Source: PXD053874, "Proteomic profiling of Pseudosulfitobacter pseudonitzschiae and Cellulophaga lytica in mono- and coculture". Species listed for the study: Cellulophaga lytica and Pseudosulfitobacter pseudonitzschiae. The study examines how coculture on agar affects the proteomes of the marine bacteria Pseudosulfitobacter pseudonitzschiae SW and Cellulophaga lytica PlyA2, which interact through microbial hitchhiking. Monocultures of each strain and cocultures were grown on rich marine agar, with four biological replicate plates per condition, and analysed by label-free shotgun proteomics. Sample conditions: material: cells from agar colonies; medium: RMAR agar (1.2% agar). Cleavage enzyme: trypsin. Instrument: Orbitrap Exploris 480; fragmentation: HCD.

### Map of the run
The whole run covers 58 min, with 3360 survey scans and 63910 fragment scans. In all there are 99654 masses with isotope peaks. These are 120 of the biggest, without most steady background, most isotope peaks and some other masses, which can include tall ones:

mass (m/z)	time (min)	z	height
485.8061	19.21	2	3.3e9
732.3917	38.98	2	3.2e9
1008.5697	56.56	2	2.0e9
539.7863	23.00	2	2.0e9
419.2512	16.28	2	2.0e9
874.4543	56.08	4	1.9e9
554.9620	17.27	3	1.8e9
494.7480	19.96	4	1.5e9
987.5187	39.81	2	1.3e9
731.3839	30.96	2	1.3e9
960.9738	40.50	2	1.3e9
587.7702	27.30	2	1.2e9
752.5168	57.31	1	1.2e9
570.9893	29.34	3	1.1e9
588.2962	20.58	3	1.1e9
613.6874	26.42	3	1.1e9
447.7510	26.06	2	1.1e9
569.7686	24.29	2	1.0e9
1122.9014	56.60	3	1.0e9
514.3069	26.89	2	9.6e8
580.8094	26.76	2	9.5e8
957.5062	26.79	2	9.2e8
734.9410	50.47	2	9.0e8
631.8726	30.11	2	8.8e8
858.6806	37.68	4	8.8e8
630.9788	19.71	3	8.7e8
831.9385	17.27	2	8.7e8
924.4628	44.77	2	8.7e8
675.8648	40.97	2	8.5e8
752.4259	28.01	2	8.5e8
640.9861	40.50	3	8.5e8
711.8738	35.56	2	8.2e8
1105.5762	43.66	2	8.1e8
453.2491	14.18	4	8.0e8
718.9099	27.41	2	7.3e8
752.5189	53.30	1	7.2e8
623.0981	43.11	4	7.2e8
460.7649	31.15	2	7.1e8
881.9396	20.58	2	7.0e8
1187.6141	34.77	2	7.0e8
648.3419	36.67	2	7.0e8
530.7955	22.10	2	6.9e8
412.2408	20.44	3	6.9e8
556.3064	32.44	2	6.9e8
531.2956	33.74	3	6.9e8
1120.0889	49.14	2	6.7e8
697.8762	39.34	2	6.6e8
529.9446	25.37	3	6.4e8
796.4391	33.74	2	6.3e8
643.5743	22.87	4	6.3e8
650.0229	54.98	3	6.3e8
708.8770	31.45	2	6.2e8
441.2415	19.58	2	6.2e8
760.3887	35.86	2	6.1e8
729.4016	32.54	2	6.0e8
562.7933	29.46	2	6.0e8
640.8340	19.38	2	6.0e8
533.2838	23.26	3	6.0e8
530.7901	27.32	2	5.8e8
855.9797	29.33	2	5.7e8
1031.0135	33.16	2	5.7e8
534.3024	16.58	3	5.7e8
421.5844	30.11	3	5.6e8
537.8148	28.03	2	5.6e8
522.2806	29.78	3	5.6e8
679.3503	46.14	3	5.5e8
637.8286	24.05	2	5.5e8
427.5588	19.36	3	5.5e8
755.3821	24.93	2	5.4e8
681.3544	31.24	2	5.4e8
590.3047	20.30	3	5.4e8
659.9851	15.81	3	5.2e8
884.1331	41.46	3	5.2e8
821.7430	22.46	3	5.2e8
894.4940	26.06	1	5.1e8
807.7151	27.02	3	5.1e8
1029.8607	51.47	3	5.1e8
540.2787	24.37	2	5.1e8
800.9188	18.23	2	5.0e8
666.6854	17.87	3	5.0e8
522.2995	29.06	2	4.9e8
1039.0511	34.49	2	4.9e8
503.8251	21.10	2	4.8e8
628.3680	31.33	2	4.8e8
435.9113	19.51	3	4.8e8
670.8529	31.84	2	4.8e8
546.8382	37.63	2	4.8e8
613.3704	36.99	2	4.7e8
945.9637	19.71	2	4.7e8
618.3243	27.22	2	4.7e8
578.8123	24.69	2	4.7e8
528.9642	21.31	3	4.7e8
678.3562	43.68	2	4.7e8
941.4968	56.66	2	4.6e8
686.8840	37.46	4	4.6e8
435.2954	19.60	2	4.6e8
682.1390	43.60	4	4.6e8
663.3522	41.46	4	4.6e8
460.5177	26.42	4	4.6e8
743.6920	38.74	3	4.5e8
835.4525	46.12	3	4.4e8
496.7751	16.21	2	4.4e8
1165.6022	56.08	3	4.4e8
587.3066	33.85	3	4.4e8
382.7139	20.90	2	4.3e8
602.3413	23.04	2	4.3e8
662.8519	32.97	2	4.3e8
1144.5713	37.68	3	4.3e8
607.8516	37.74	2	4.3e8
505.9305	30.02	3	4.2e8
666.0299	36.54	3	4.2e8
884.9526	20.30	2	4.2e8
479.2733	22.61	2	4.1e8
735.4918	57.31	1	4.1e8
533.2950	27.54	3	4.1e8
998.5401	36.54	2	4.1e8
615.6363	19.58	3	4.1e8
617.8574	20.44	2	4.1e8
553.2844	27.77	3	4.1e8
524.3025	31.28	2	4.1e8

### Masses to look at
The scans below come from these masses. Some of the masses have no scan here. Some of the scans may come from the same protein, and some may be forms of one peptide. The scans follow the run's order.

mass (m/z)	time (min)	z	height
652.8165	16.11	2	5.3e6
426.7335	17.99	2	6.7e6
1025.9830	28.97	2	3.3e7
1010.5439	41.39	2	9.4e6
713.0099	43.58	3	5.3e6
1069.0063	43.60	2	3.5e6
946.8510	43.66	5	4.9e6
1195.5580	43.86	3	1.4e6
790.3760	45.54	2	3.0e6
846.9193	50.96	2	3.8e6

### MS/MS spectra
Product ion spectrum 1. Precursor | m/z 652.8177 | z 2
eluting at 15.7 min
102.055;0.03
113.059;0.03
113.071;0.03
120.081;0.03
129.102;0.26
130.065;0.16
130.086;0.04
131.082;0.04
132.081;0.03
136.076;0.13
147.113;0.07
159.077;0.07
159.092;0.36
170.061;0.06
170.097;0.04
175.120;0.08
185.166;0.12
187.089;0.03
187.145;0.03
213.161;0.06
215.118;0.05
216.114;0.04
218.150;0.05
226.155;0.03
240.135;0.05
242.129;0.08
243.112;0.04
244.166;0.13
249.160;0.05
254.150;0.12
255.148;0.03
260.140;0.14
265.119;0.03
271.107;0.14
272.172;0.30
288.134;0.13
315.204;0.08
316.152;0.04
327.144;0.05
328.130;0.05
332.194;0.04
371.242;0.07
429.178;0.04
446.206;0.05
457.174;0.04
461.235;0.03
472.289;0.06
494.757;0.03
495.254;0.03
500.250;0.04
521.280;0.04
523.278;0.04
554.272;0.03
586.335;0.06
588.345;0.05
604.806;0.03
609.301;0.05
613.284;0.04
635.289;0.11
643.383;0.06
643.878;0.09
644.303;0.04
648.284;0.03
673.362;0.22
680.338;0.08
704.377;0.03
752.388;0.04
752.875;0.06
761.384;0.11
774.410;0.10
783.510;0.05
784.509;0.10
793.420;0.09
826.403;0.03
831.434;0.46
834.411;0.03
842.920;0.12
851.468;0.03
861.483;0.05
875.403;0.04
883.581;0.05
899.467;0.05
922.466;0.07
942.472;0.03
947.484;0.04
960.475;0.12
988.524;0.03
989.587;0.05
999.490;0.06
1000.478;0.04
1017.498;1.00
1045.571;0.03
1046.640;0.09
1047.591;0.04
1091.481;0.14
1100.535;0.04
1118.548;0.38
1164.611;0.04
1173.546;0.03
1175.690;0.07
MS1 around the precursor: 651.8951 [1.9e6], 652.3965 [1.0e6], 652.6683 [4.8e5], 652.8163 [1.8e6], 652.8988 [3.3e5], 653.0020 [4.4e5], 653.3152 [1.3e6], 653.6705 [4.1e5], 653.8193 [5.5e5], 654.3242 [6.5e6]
Peptide candidates:
  WTGEGTSNTVPR [secure]
Peak annotations: imm(E) at 102.06, int. TG-CO at 131.08, int. TG at 159.08, imm(W) at 159.09, y1 at 175.12, y2-NH3 at 255.15, a2 at 260.14, y2 at 272.17, b2 at 288.13, b3-H2O at 327.14, y3 at 371.24, y4 at 472.29, y10-H2O++ at 500.25, y5 at 586.34, p-NH3++ at 644.30, y6 at 673.36, y7 at 774.41, y8 at 831.43, y9-H2O at 942.47, y9 at 960.48, y10-H2O at 999.49, y10-NH3 at 1000.48, y10 at 1017.50, y11-H2O at 1100.54, y11 at 1118.55

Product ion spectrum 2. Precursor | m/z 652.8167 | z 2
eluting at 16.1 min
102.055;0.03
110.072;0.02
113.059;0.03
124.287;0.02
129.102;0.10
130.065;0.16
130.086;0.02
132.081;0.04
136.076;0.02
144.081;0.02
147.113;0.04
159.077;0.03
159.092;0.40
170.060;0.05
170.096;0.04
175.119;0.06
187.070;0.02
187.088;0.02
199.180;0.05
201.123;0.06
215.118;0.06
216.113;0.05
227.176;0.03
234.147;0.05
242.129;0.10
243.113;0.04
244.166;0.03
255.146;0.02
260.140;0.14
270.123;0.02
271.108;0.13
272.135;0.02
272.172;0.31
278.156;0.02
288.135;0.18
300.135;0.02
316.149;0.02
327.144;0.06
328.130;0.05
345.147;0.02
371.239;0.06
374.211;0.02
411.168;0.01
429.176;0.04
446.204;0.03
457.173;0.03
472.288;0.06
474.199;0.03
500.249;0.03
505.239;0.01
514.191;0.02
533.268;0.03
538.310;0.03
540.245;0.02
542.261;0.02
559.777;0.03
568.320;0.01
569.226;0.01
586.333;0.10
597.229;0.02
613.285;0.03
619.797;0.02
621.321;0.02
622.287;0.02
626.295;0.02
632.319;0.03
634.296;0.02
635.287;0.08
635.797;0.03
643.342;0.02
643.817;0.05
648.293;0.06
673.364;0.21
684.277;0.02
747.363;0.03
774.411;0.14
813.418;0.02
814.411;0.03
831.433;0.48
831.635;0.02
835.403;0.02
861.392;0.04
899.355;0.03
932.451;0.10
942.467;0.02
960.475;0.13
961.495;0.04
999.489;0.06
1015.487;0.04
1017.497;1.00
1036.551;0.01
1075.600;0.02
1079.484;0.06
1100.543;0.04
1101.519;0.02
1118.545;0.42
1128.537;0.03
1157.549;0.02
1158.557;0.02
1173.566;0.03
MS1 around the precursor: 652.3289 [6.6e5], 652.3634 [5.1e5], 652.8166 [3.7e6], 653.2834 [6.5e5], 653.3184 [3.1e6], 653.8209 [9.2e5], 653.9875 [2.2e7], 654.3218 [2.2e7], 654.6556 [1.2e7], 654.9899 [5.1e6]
Same precursor as scan 1 and at about the same time. Recurring here: scan 1's y4, y5, y6, y7, y8, y9, y10 and y11.
Peptide candidates:
  WTGEGTSNTVPR [secure]
Peak annotations: imm(E) at 102.06, int. TG at 159.08, imm(W) at 159.09, y1 at 175.12, int. GE at 187.07, int. TV at 201.12, y2-NH3 at 255.15, a2 at 260.14, b2-H2O at 270.12, y2 at 272.17, b2 at 288.14, b3-H2O at 327.14, y3 at 371.24, a4 at 446.20, y4 at 472.29, b4 at 474.20, y10-H2O++ at 500.25, y11++ at 559.78, y5-H2O at 568.32, y5 at 586.33, p-H2O++ at 643.82, y6 at 673.36, y7 at 774.41, y8-H2O at 813.42, y8-NH3 at 814.41, y8 at 831.43, y9-H2O at 942.47, y9 at 960.48, y10-H2O at 999.49, y10 at 1017.50, y11-H2O at 1100.54, y11-NH3 at 1101.52, y11 at 1118.55
Looks chimeric with: IIM(+15.99)ANVDSAAER, charge 2, m/z 653.33; its peaks: b2 at 227.18, b3 at 374.21, y5 at 533.27, y6 at 648.29, y7 at 747.36, y10 at 1079.48

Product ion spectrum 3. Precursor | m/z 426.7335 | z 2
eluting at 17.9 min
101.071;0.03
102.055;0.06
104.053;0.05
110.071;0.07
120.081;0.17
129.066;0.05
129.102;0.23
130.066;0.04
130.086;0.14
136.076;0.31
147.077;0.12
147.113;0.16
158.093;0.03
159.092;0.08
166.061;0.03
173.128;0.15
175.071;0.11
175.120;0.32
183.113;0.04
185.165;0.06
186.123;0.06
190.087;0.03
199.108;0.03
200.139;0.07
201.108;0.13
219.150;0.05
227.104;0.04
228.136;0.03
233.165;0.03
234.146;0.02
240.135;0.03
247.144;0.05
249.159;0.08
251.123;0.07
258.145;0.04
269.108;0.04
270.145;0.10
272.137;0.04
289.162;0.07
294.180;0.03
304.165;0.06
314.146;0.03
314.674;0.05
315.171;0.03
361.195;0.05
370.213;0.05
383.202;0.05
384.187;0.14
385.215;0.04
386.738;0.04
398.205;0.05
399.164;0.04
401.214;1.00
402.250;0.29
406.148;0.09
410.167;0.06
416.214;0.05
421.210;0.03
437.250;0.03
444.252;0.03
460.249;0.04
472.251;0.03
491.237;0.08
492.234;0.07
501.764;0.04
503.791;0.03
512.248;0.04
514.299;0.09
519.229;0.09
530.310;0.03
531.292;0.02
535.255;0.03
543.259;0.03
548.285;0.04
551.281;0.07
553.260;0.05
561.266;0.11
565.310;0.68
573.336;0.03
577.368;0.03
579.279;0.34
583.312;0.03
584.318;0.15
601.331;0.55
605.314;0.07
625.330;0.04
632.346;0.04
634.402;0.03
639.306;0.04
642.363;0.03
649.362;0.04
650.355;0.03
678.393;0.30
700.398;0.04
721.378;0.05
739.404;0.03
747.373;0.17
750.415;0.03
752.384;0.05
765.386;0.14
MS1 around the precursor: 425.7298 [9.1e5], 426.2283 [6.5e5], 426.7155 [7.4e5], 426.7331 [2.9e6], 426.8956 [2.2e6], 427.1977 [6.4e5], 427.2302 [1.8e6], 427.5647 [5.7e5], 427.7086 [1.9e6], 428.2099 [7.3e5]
Peptide candidates:
  SSLYLNR [favoured]
Peak annotations: imm(Y) at 136.08, a2 at 147.08, y1-NH3 at 158.09, b2 at 175.07, y1 at 175.12, b3-H2O at 270.15, y2-NH3 at 272.14, y2 at 289.16, y3-NH3 at 385.22, y3 at 402.25, y4-NH3 at 548.29, y4 at 565.31, y5 at 678.39
Looks chimeric with: KEGTYVSIPER, charge 3, m/z 426.90; its peaks: b2 at 258.15, y3 at 401.21, b4 at 416.21, y4 at 514.30, b5 at 579.28, y5 at 601.33, y6 at 700.40

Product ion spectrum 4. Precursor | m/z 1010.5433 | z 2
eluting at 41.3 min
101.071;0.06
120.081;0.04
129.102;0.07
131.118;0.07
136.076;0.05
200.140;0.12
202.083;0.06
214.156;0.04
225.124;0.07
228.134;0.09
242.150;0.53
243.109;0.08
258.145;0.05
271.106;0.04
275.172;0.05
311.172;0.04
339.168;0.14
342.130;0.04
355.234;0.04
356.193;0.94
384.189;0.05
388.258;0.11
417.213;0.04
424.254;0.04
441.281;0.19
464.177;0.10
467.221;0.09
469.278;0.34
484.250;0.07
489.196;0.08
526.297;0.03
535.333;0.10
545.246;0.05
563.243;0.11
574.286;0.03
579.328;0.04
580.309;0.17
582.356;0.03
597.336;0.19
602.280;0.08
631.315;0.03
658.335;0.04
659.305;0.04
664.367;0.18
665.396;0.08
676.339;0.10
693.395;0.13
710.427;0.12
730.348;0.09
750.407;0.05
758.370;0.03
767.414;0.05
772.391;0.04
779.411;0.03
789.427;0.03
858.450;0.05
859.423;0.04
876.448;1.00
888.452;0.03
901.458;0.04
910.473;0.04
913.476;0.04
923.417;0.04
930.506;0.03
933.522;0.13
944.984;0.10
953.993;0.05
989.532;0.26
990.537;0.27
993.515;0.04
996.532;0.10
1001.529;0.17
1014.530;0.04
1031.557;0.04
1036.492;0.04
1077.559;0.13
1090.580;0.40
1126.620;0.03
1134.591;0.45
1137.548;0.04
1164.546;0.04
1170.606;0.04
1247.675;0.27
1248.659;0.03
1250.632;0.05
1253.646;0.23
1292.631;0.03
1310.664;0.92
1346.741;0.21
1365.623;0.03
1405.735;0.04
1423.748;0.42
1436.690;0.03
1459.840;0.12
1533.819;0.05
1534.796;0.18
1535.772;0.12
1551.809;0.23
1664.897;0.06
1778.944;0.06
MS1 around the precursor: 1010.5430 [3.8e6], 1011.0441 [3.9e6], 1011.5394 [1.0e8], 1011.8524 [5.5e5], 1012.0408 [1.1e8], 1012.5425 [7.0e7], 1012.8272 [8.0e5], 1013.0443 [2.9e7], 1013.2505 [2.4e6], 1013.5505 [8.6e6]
Peptide candidates:
  IQNIQLGYTLPDEFLQK [secure]
Peak annotations: imm(Q) at 101.07, imm(F) at 120.08, y1-H2O at 129.10, imm(Y) at 136.08, int. NI-CO at 200.14, a2 at 214.16, b2-NH3 at 225.12, int. NI at 228.13, b2 at 242.15, int. QN at 243.11, y2-NH3 at 258.15, y2 at 275.17, b3-NH3 at 339.17, int. PDE at 342.13, int. IQL at 355.23, b3 at 356.19, y3 at 388.26, a4 at 441.28, b4 at 469.28, int. QNIQ at 484.25, int. PDEF at 489.20, b5-H2O at 579.33, b5-NH3 at 580.31, b5 at 597.34, int. PDEFL at 602.28, y5 at 664.37, b6-NH3 at 693.40, b6 at 710.43, b7-NH3 at 750.41, y7-NH3 at 859.42, y7 at 876.45, b8-NH3 at 913.48, b8 at 930.51, y16++ at 953.99, y8 at 989.53, y8 isotope at 990.54, p-H2O++ at 1001.53, b9-NH3 at 1014.53, b9 at 1031.56, y9 at 1090.58, b10-H2O at 1126.62, y10 at 1253.65, y11 at 1310.66, y12-H2O at 1405.74, y12 at 1423.75, y13-NH3 at 1534.80, y13 at 1551.81, y14 at 1664.90, y15 at 1778.94

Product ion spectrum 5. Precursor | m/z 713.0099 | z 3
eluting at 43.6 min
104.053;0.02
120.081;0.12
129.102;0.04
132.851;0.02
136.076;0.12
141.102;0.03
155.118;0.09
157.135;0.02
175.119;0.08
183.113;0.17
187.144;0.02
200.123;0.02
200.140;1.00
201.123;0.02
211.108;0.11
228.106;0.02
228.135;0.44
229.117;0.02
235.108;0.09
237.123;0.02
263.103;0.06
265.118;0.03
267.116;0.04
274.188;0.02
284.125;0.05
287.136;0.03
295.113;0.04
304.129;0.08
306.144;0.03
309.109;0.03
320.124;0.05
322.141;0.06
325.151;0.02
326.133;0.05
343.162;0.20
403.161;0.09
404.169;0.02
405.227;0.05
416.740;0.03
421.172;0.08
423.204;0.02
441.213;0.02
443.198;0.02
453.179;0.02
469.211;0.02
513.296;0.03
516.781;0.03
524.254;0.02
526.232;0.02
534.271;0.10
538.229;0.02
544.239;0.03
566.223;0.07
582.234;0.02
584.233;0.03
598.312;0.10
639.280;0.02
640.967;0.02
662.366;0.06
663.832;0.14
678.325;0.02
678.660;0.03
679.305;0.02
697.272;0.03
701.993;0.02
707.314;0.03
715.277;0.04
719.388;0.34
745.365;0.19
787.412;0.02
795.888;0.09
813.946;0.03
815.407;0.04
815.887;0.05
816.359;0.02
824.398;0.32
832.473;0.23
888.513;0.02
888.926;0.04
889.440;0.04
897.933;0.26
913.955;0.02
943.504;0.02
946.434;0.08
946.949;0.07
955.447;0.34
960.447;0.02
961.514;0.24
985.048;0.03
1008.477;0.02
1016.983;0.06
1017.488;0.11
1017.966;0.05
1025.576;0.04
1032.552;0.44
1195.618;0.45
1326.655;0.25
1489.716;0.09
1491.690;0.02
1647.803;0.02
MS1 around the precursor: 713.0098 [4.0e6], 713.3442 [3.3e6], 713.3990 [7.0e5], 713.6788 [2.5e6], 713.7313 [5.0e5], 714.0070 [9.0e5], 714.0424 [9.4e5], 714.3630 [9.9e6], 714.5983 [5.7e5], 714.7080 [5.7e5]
Peptide candidates:
  NLDFGTYMYAELGKEMVR [secure]
Peak annotations: imm(M) at 104.05, imm(F) at 120.08, imm(Y) at 136.08, y1 at 175.12, a2 at 200.14, int. LD-CO at 201.12, b2-NH3 at 211.11, b2 at 228.14, int. LD at 229.12, int. YA at 235.11, int. TY-CO at 237.12, int. DF at 263.10, int. TY at 265.12, int. YM-CO at 267.12, y2 at 274.19, int. YM at 295.11, int. GTY-H2O at 304.13, int. FGT at 306.14, int. DFG at 320.12, int. GTY at 322.14, b3-H2O at 325.15, b3-NH3 at 326.13, b3 at 343.16, y3 at 405.23, y7++ at 416.74, int. DFGT at 421.17, int. GTYM at 453.18, int. FGTY at 469.21, y9++ at 516.78, y4 at 534.27, y10++ at 598.31, y5 at 662.37, y11++ at 663.83, y6 at 719.39, y12++ at 745.37, y13++ at 795.89, y14-NH3++ at 815.89, y14++ at 824.40, y7 at 832.47, y15-H2O++ at 888.93, y15++ at 897.93, y8-H2O at 943.50, y16-H2O++ at 946.43, y16++ at 955.45, y8 at 961.51, y9 at 1032.55, y10 at 1195.62, y11 at 1326.66, y12 at 1489.72, y14 at 1647.80

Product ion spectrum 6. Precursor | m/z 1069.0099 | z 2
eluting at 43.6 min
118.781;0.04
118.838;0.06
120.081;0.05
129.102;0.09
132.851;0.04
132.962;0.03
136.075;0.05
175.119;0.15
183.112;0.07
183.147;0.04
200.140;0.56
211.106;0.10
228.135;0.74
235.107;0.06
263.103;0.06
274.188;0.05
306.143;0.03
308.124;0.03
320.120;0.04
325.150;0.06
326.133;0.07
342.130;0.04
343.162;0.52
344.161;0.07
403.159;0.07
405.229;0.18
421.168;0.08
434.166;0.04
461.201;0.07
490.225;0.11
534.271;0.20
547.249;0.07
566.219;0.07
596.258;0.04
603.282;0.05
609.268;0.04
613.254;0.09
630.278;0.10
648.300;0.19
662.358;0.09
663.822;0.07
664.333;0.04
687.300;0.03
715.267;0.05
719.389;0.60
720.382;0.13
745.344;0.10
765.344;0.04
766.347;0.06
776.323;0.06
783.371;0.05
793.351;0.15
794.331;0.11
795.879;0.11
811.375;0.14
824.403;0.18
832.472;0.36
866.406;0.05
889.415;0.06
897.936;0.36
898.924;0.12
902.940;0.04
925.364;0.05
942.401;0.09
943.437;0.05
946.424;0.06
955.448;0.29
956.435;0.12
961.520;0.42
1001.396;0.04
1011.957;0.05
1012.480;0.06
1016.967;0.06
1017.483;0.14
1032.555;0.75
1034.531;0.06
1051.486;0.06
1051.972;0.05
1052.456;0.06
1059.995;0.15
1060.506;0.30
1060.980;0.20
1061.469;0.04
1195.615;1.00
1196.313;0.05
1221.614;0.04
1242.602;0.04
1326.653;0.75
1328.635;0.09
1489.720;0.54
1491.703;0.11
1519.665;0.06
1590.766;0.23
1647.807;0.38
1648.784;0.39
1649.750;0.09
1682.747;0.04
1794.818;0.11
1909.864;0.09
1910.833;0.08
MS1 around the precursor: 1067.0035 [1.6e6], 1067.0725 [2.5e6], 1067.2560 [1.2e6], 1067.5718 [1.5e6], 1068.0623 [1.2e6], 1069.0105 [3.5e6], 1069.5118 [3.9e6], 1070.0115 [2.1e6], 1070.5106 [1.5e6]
The same neutral mass as scan 5, in a different charge state and at about the same time. Recurring here: scan 5's y11, y11++, y12, y13++, y14, y14++, y15++ and y16++.
Peptide candidates:
  NLDFGTYMYAELGKEMVR [secure]
Peak annotations: imm(F) at 120.08, imm(Y) at 136.08, y1 at 175.12, a2 at 200.14, b2-NH3 at 211.11, b2 at 228.14, int. YA at 235.11, int. DF at 263.10, y2 at 274.19, int. FGT at 306.14, b3-H2O at 325.15, b3-NH3 at 326.13, b3 at 343.16, y3 at 405.23, b4 at 490.23, y4 at 534.27, b5 at 547.25, b6-H2O at 630.28, b6 at 648.30, y5 at 662.36, y11++ at 663.82, y6 at 719.39, a7 at 783.37, b7-H2O at 793.35, b7-NH3 at 794.33, y13++ at 795.88, b7 at 811.38, y14++ at 824.40, y7 at 832.47, y15-NH3++ at 889.42, y15++ at 897.94, b8-NH3 at 925.36, b8 at 942.40, y16++ at 955.45, y8 at 961.52, y9 at 1032.56, p-H2O++ at 1060.00, p-NH3++ at 1060.51, y10 at 1195.62, y11 at 1326.65, y12 at 1489.72, y13 at 1590.77, y14 at 1647.81, y16 at 1909.86

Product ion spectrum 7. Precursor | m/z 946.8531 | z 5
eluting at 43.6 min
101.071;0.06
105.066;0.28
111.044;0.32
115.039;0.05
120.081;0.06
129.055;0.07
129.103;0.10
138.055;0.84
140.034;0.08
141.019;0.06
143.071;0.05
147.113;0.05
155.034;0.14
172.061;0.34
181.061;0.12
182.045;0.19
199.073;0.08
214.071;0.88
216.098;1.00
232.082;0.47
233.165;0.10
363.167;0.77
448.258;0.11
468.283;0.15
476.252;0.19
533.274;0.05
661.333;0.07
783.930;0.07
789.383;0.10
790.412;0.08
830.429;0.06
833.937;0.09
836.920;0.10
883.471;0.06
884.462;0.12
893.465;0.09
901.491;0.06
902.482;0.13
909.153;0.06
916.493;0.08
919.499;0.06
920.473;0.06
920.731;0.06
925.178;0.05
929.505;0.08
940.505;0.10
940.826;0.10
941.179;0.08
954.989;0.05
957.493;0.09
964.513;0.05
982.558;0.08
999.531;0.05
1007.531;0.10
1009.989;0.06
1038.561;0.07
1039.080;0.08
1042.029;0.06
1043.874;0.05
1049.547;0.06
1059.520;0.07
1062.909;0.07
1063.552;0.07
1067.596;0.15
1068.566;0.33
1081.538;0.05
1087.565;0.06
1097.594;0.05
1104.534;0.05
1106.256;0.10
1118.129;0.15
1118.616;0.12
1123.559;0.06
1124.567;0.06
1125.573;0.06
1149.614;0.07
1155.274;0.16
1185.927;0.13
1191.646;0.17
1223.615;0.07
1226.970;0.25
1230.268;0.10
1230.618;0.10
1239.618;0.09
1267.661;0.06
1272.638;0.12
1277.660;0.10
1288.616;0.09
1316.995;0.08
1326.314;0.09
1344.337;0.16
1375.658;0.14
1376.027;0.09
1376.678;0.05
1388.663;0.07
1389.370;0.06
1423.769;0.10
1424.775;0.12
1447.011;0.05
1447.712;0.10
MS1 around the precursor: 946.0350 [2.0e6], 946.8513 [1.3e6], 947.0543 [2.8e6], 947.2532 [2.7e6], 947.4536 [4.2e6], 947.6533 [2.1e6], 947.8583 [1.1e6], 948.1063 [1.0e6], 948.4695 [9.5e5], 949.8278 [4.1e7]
Peptide candidates: no reliable match

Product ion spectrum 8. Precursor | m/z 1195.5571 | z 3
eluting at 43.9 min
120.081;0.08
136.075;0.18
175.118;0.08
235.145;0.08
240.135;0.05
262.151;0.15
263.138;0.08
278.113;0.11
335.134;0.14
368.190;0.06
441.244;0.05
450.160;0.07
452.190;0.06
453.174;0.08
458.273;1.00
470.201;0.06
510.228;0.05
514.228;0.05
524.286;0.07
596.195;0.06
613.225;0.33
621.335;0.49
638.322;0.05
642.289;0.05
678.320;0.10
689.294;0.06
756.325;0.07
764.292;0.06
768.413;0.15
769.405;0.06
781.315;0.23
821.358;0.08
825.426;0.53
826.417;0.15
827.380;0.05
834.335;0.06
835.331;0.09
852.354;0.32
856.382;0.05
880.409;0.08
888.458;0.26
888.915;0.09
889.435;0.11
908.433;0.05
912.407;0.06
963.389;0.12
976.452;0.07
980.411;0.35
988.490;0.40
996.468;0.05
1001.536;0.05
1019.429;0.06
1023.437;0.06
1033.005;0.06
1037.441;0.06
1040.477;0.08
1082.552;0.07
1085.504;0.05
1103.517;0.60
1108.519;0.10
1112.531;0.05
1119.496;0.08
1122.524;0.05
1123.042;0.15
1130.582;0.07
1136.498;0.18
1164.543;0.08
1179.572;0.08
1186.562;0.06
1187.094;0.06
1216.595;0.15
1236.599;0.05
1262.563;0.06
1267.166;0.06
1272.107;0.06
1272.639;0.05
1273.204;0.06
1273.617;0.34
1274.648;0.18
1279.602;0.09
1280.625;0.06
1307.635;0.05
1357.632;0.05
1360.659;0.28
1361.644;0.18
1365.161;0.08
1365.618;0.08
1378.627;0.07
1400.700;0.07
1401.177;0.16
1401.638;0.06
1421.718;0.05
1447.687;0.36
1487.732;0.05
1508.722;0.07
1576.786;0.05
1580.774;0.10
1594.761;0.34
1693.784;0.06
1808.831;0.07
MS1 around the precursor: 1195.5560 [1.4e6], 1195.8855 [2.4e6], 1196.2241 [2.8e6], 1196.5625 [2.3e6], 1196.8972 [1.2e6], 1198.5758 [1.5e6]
Peptide candidates:
  YNGYDPAAQGVNQNGNLDVFSSGIDYGFYPVSR [secure]
Peak annotations: imm(F) at 120.08, imm(Y) at 136.08, y1 at 175.12, int. PAA at 240.14, y2 at 262.15, b2 at 278.11, b3 at 335.13, y4-NH3 at 441.24, int. NGYD at 450.16, y4 at 458.27, int. PAAQGV at 524.29, b5-NH3 at 596.20, b5 at 613.23, y5 at 621.34, b7-NH3 at 764.29, y6 at 768.41, b7 at 781.32, y7 at 825.43, b8-H2O at 834.34, b8-NH3 at 835.33, b8 at 852.35, b9-NH3 at 963.39, b9 at 980.41, y8 at 988.49, b10-H2O at 1019.43, b10 at 1037.44, y9-H2O at 1085.50, y9 at 1103.52, b11 at 1136.50, y10 at 1216.60, y11 at 1273.62, y12 at 1360.66, y13 at 1447.69, y14 at 1594.76, y16 at 1808.83
Looks chimeric with: VYYGSSQADAANIGFDDEFIYKEIPLPYNER, charge 3, m/z 1195.57; its peaks: b2 at 263.14, y5 at 678.32, b8 at 856.38, y7 at 888.46, y8 at 1001.54, y9 at 1130.58

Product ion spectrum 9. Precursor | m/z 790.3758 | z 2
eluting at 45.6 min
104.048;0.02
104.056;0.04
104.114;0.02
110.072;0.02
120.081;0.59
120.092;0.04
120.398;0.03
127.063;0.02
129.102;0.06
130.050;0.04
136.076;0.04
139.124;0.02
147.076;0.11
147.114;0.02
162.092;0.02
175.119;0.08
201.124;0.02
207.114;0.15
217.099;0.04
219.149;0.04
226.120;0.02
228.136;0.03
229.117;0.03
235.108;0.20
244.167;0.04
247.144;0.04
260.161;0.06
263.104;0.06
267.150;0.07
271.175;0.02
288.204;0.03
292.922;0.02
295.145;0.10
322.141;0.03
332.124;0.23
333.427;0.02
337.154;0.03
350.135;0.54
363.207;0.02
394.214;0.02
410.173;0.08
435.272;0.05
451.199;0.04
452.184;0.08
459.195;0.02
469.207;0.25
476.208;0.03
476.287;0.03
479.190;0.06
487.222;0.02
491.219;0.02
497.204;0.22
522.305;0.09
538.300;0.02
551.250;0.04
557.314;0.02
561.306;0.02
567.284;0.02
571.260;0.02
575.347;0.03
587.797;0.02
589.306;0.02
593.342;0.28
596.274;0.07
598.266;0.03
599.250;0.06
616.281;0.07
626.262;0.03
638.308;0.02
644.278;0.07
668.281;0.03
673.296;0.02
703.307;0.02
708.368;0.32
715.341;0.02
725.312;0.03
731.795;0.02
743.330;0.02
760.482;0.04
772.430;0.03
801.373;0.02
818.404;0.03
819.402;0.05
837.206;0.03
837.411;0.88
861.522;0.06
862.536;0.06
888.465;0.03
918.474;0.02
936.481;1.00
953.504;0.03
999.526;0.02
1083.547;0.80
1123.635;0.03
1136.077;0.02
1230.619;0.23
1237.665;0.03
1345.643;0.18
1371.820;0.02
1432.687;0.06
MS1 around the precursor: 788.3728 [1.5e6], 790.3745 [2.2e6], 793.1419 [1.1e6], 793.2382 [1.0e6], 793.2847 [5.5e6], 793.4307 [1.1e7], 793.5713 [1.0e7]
Peptide candidates:
  FSDFFVEDASFLR [secure]
Peak annotations: imm(F) at 120.08, y1 at 175.12, int. VE-CO at 201.12, a2 at 207.11, b2-H2O at 217.10, int. FV-CO at 219.15, int. VE at 229.12, b2 at 235.11, int. FV at 247.14, int. DF at 263.10, int. FF-CO at 267.15, y2-NH3 at 271.18, y2 at 288.20, int. FF at 295.15, a3 at 322.14, b3-H2O at 332.12, b3 at 350.14, int. FFV at 394.21, int. DFF at 410.17, y3 at 435.27, a4 at 469.21, b4-H2O at 479.19, b4 at 497.20, y4 at 522.31, y5 at 593.34, a5 at 616.28, b5-H2O at 626.26, b5 at 644.28, y6 at 708.37, y7-H2O at 819.40, y7 at 837.41, y8-H2O at 918.47, y8 at 936.48, y9 at 1083.55, y10 at 1230.62, y11 at 1345.64, y12 at 1432.69

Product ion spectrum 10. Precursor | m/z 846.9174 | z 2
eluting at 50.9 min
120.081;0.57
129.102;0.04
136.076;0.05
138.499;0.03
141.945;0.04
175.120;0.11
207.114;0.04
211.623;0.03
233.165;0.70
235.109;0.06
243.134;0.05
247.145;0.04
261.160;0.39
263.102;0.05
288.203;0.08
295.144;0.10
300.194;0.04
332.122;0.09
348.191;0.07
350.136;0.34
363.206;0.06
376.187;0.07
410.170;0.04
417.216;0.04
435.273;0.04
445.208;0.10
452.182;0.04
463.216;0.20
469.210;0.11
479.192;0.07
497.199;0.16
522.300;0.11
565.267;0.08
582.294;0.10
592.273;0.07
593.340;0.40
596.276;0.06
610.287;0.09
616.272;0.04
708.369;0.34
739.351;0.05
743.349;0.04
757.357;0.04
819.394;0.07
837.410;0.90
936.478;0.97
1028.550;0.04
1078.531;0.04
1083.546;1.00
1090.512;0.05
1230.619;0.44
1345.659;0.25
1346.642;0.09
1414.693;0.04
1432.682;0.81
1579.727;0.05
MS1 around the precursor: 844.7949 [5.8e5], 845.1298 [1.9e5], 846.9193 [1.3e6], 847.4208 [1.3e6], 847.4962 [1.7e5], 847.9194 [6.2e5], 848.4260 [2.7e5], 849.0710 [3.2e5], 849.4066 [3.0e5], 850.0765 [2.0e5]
Against scan 9, this peptide measures about 113.08 Da heavier. Recurring here: that scan's y5, y6, y7, y8, y9, y10, y11 and y12. Shifted by that mass: that scan's b2 to 348.19 (b3 here), b3 to 463.22 (b4 here), b4 to 610.29 (b5 here), b5 to 757.36 (b6 here).
Peptide candidates:
  LFSDFFVEDASFLR [secure]
Peak annotations: imm(F) at 120.08, y1 at 175.12, int. FS-CO at 207.11, a2 at 233.17, int. FS at 235.11, int. FV at 247.15, b2 at 261.16, int. DF at 263.10, y2 at 288.20, int. FF at 295.14, int. FSD-H2O at 332.12, b3 at 348.19, int. FSD at 350.14, int. FVE at 376.19, int. DFF at 410.17, y3 at 435.27, b4-H2O at 445.21, b4 at 463.22, y4 at 522.30, a5 at 582.29, b5-H2O at 592.27, y5 at 593.34, b5 at 610.29, y6 at 708.37, b6-H2O at 739.35, b6 at 757.36, y7-H2O at 819.39, y7 at 837.41, y8 at 936.48, y9 at 1083.55, y10 at 1230.62, y11 at 1345.66, y12 at 1432.68, y13 at 1579.73

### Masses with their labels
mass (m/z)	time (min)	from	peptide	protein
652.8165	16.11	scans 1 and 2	WTGEGTSNTVPR	TonB-dependent receptor plug (F0RF54)
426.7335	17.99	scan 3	SSLYLNR (uncertain)	TonB-dependent receptor plug (F0RF54), if the peptide is right
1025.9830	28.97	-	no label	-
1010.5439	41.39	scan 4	IQNIQLGYTLPDEFLQK	TonB-dependent receptor plug (F0RF54)
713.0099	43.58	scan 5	NLDFGTYMYAELGKEMVR	TonB-dependent receptor plug (F0RF54)
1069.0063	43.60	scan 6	NLDFGTYMYAELGKEMVR	TonB-dependent receptor plug (F0RF54)
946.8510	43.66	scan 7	no label	-
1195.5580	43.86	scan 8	YNGYDPAAQGVNQNGNLDVFSSGIDYGFYPVSR	TonB-dependent receptor plug (F0RF54)
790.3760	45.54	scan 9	FSDFFVEDASFLR	TonB-dependent receptor plug (F0RF54)
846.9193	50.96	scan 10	LFSDFFVEDASFLR	TonB-dependent receptor plug (F0RF54)

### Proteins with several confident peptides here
- Scans 1, 2, 4, 5, 6, 8, 9 and 10: 6 peptides of TonB-dependent receptor plug (Celly_3253, F0RF54). These scans cover residues 861-878, 897-908, 918-948 and 969-1001 of its 1011 residues. Scan 3 may belong here too.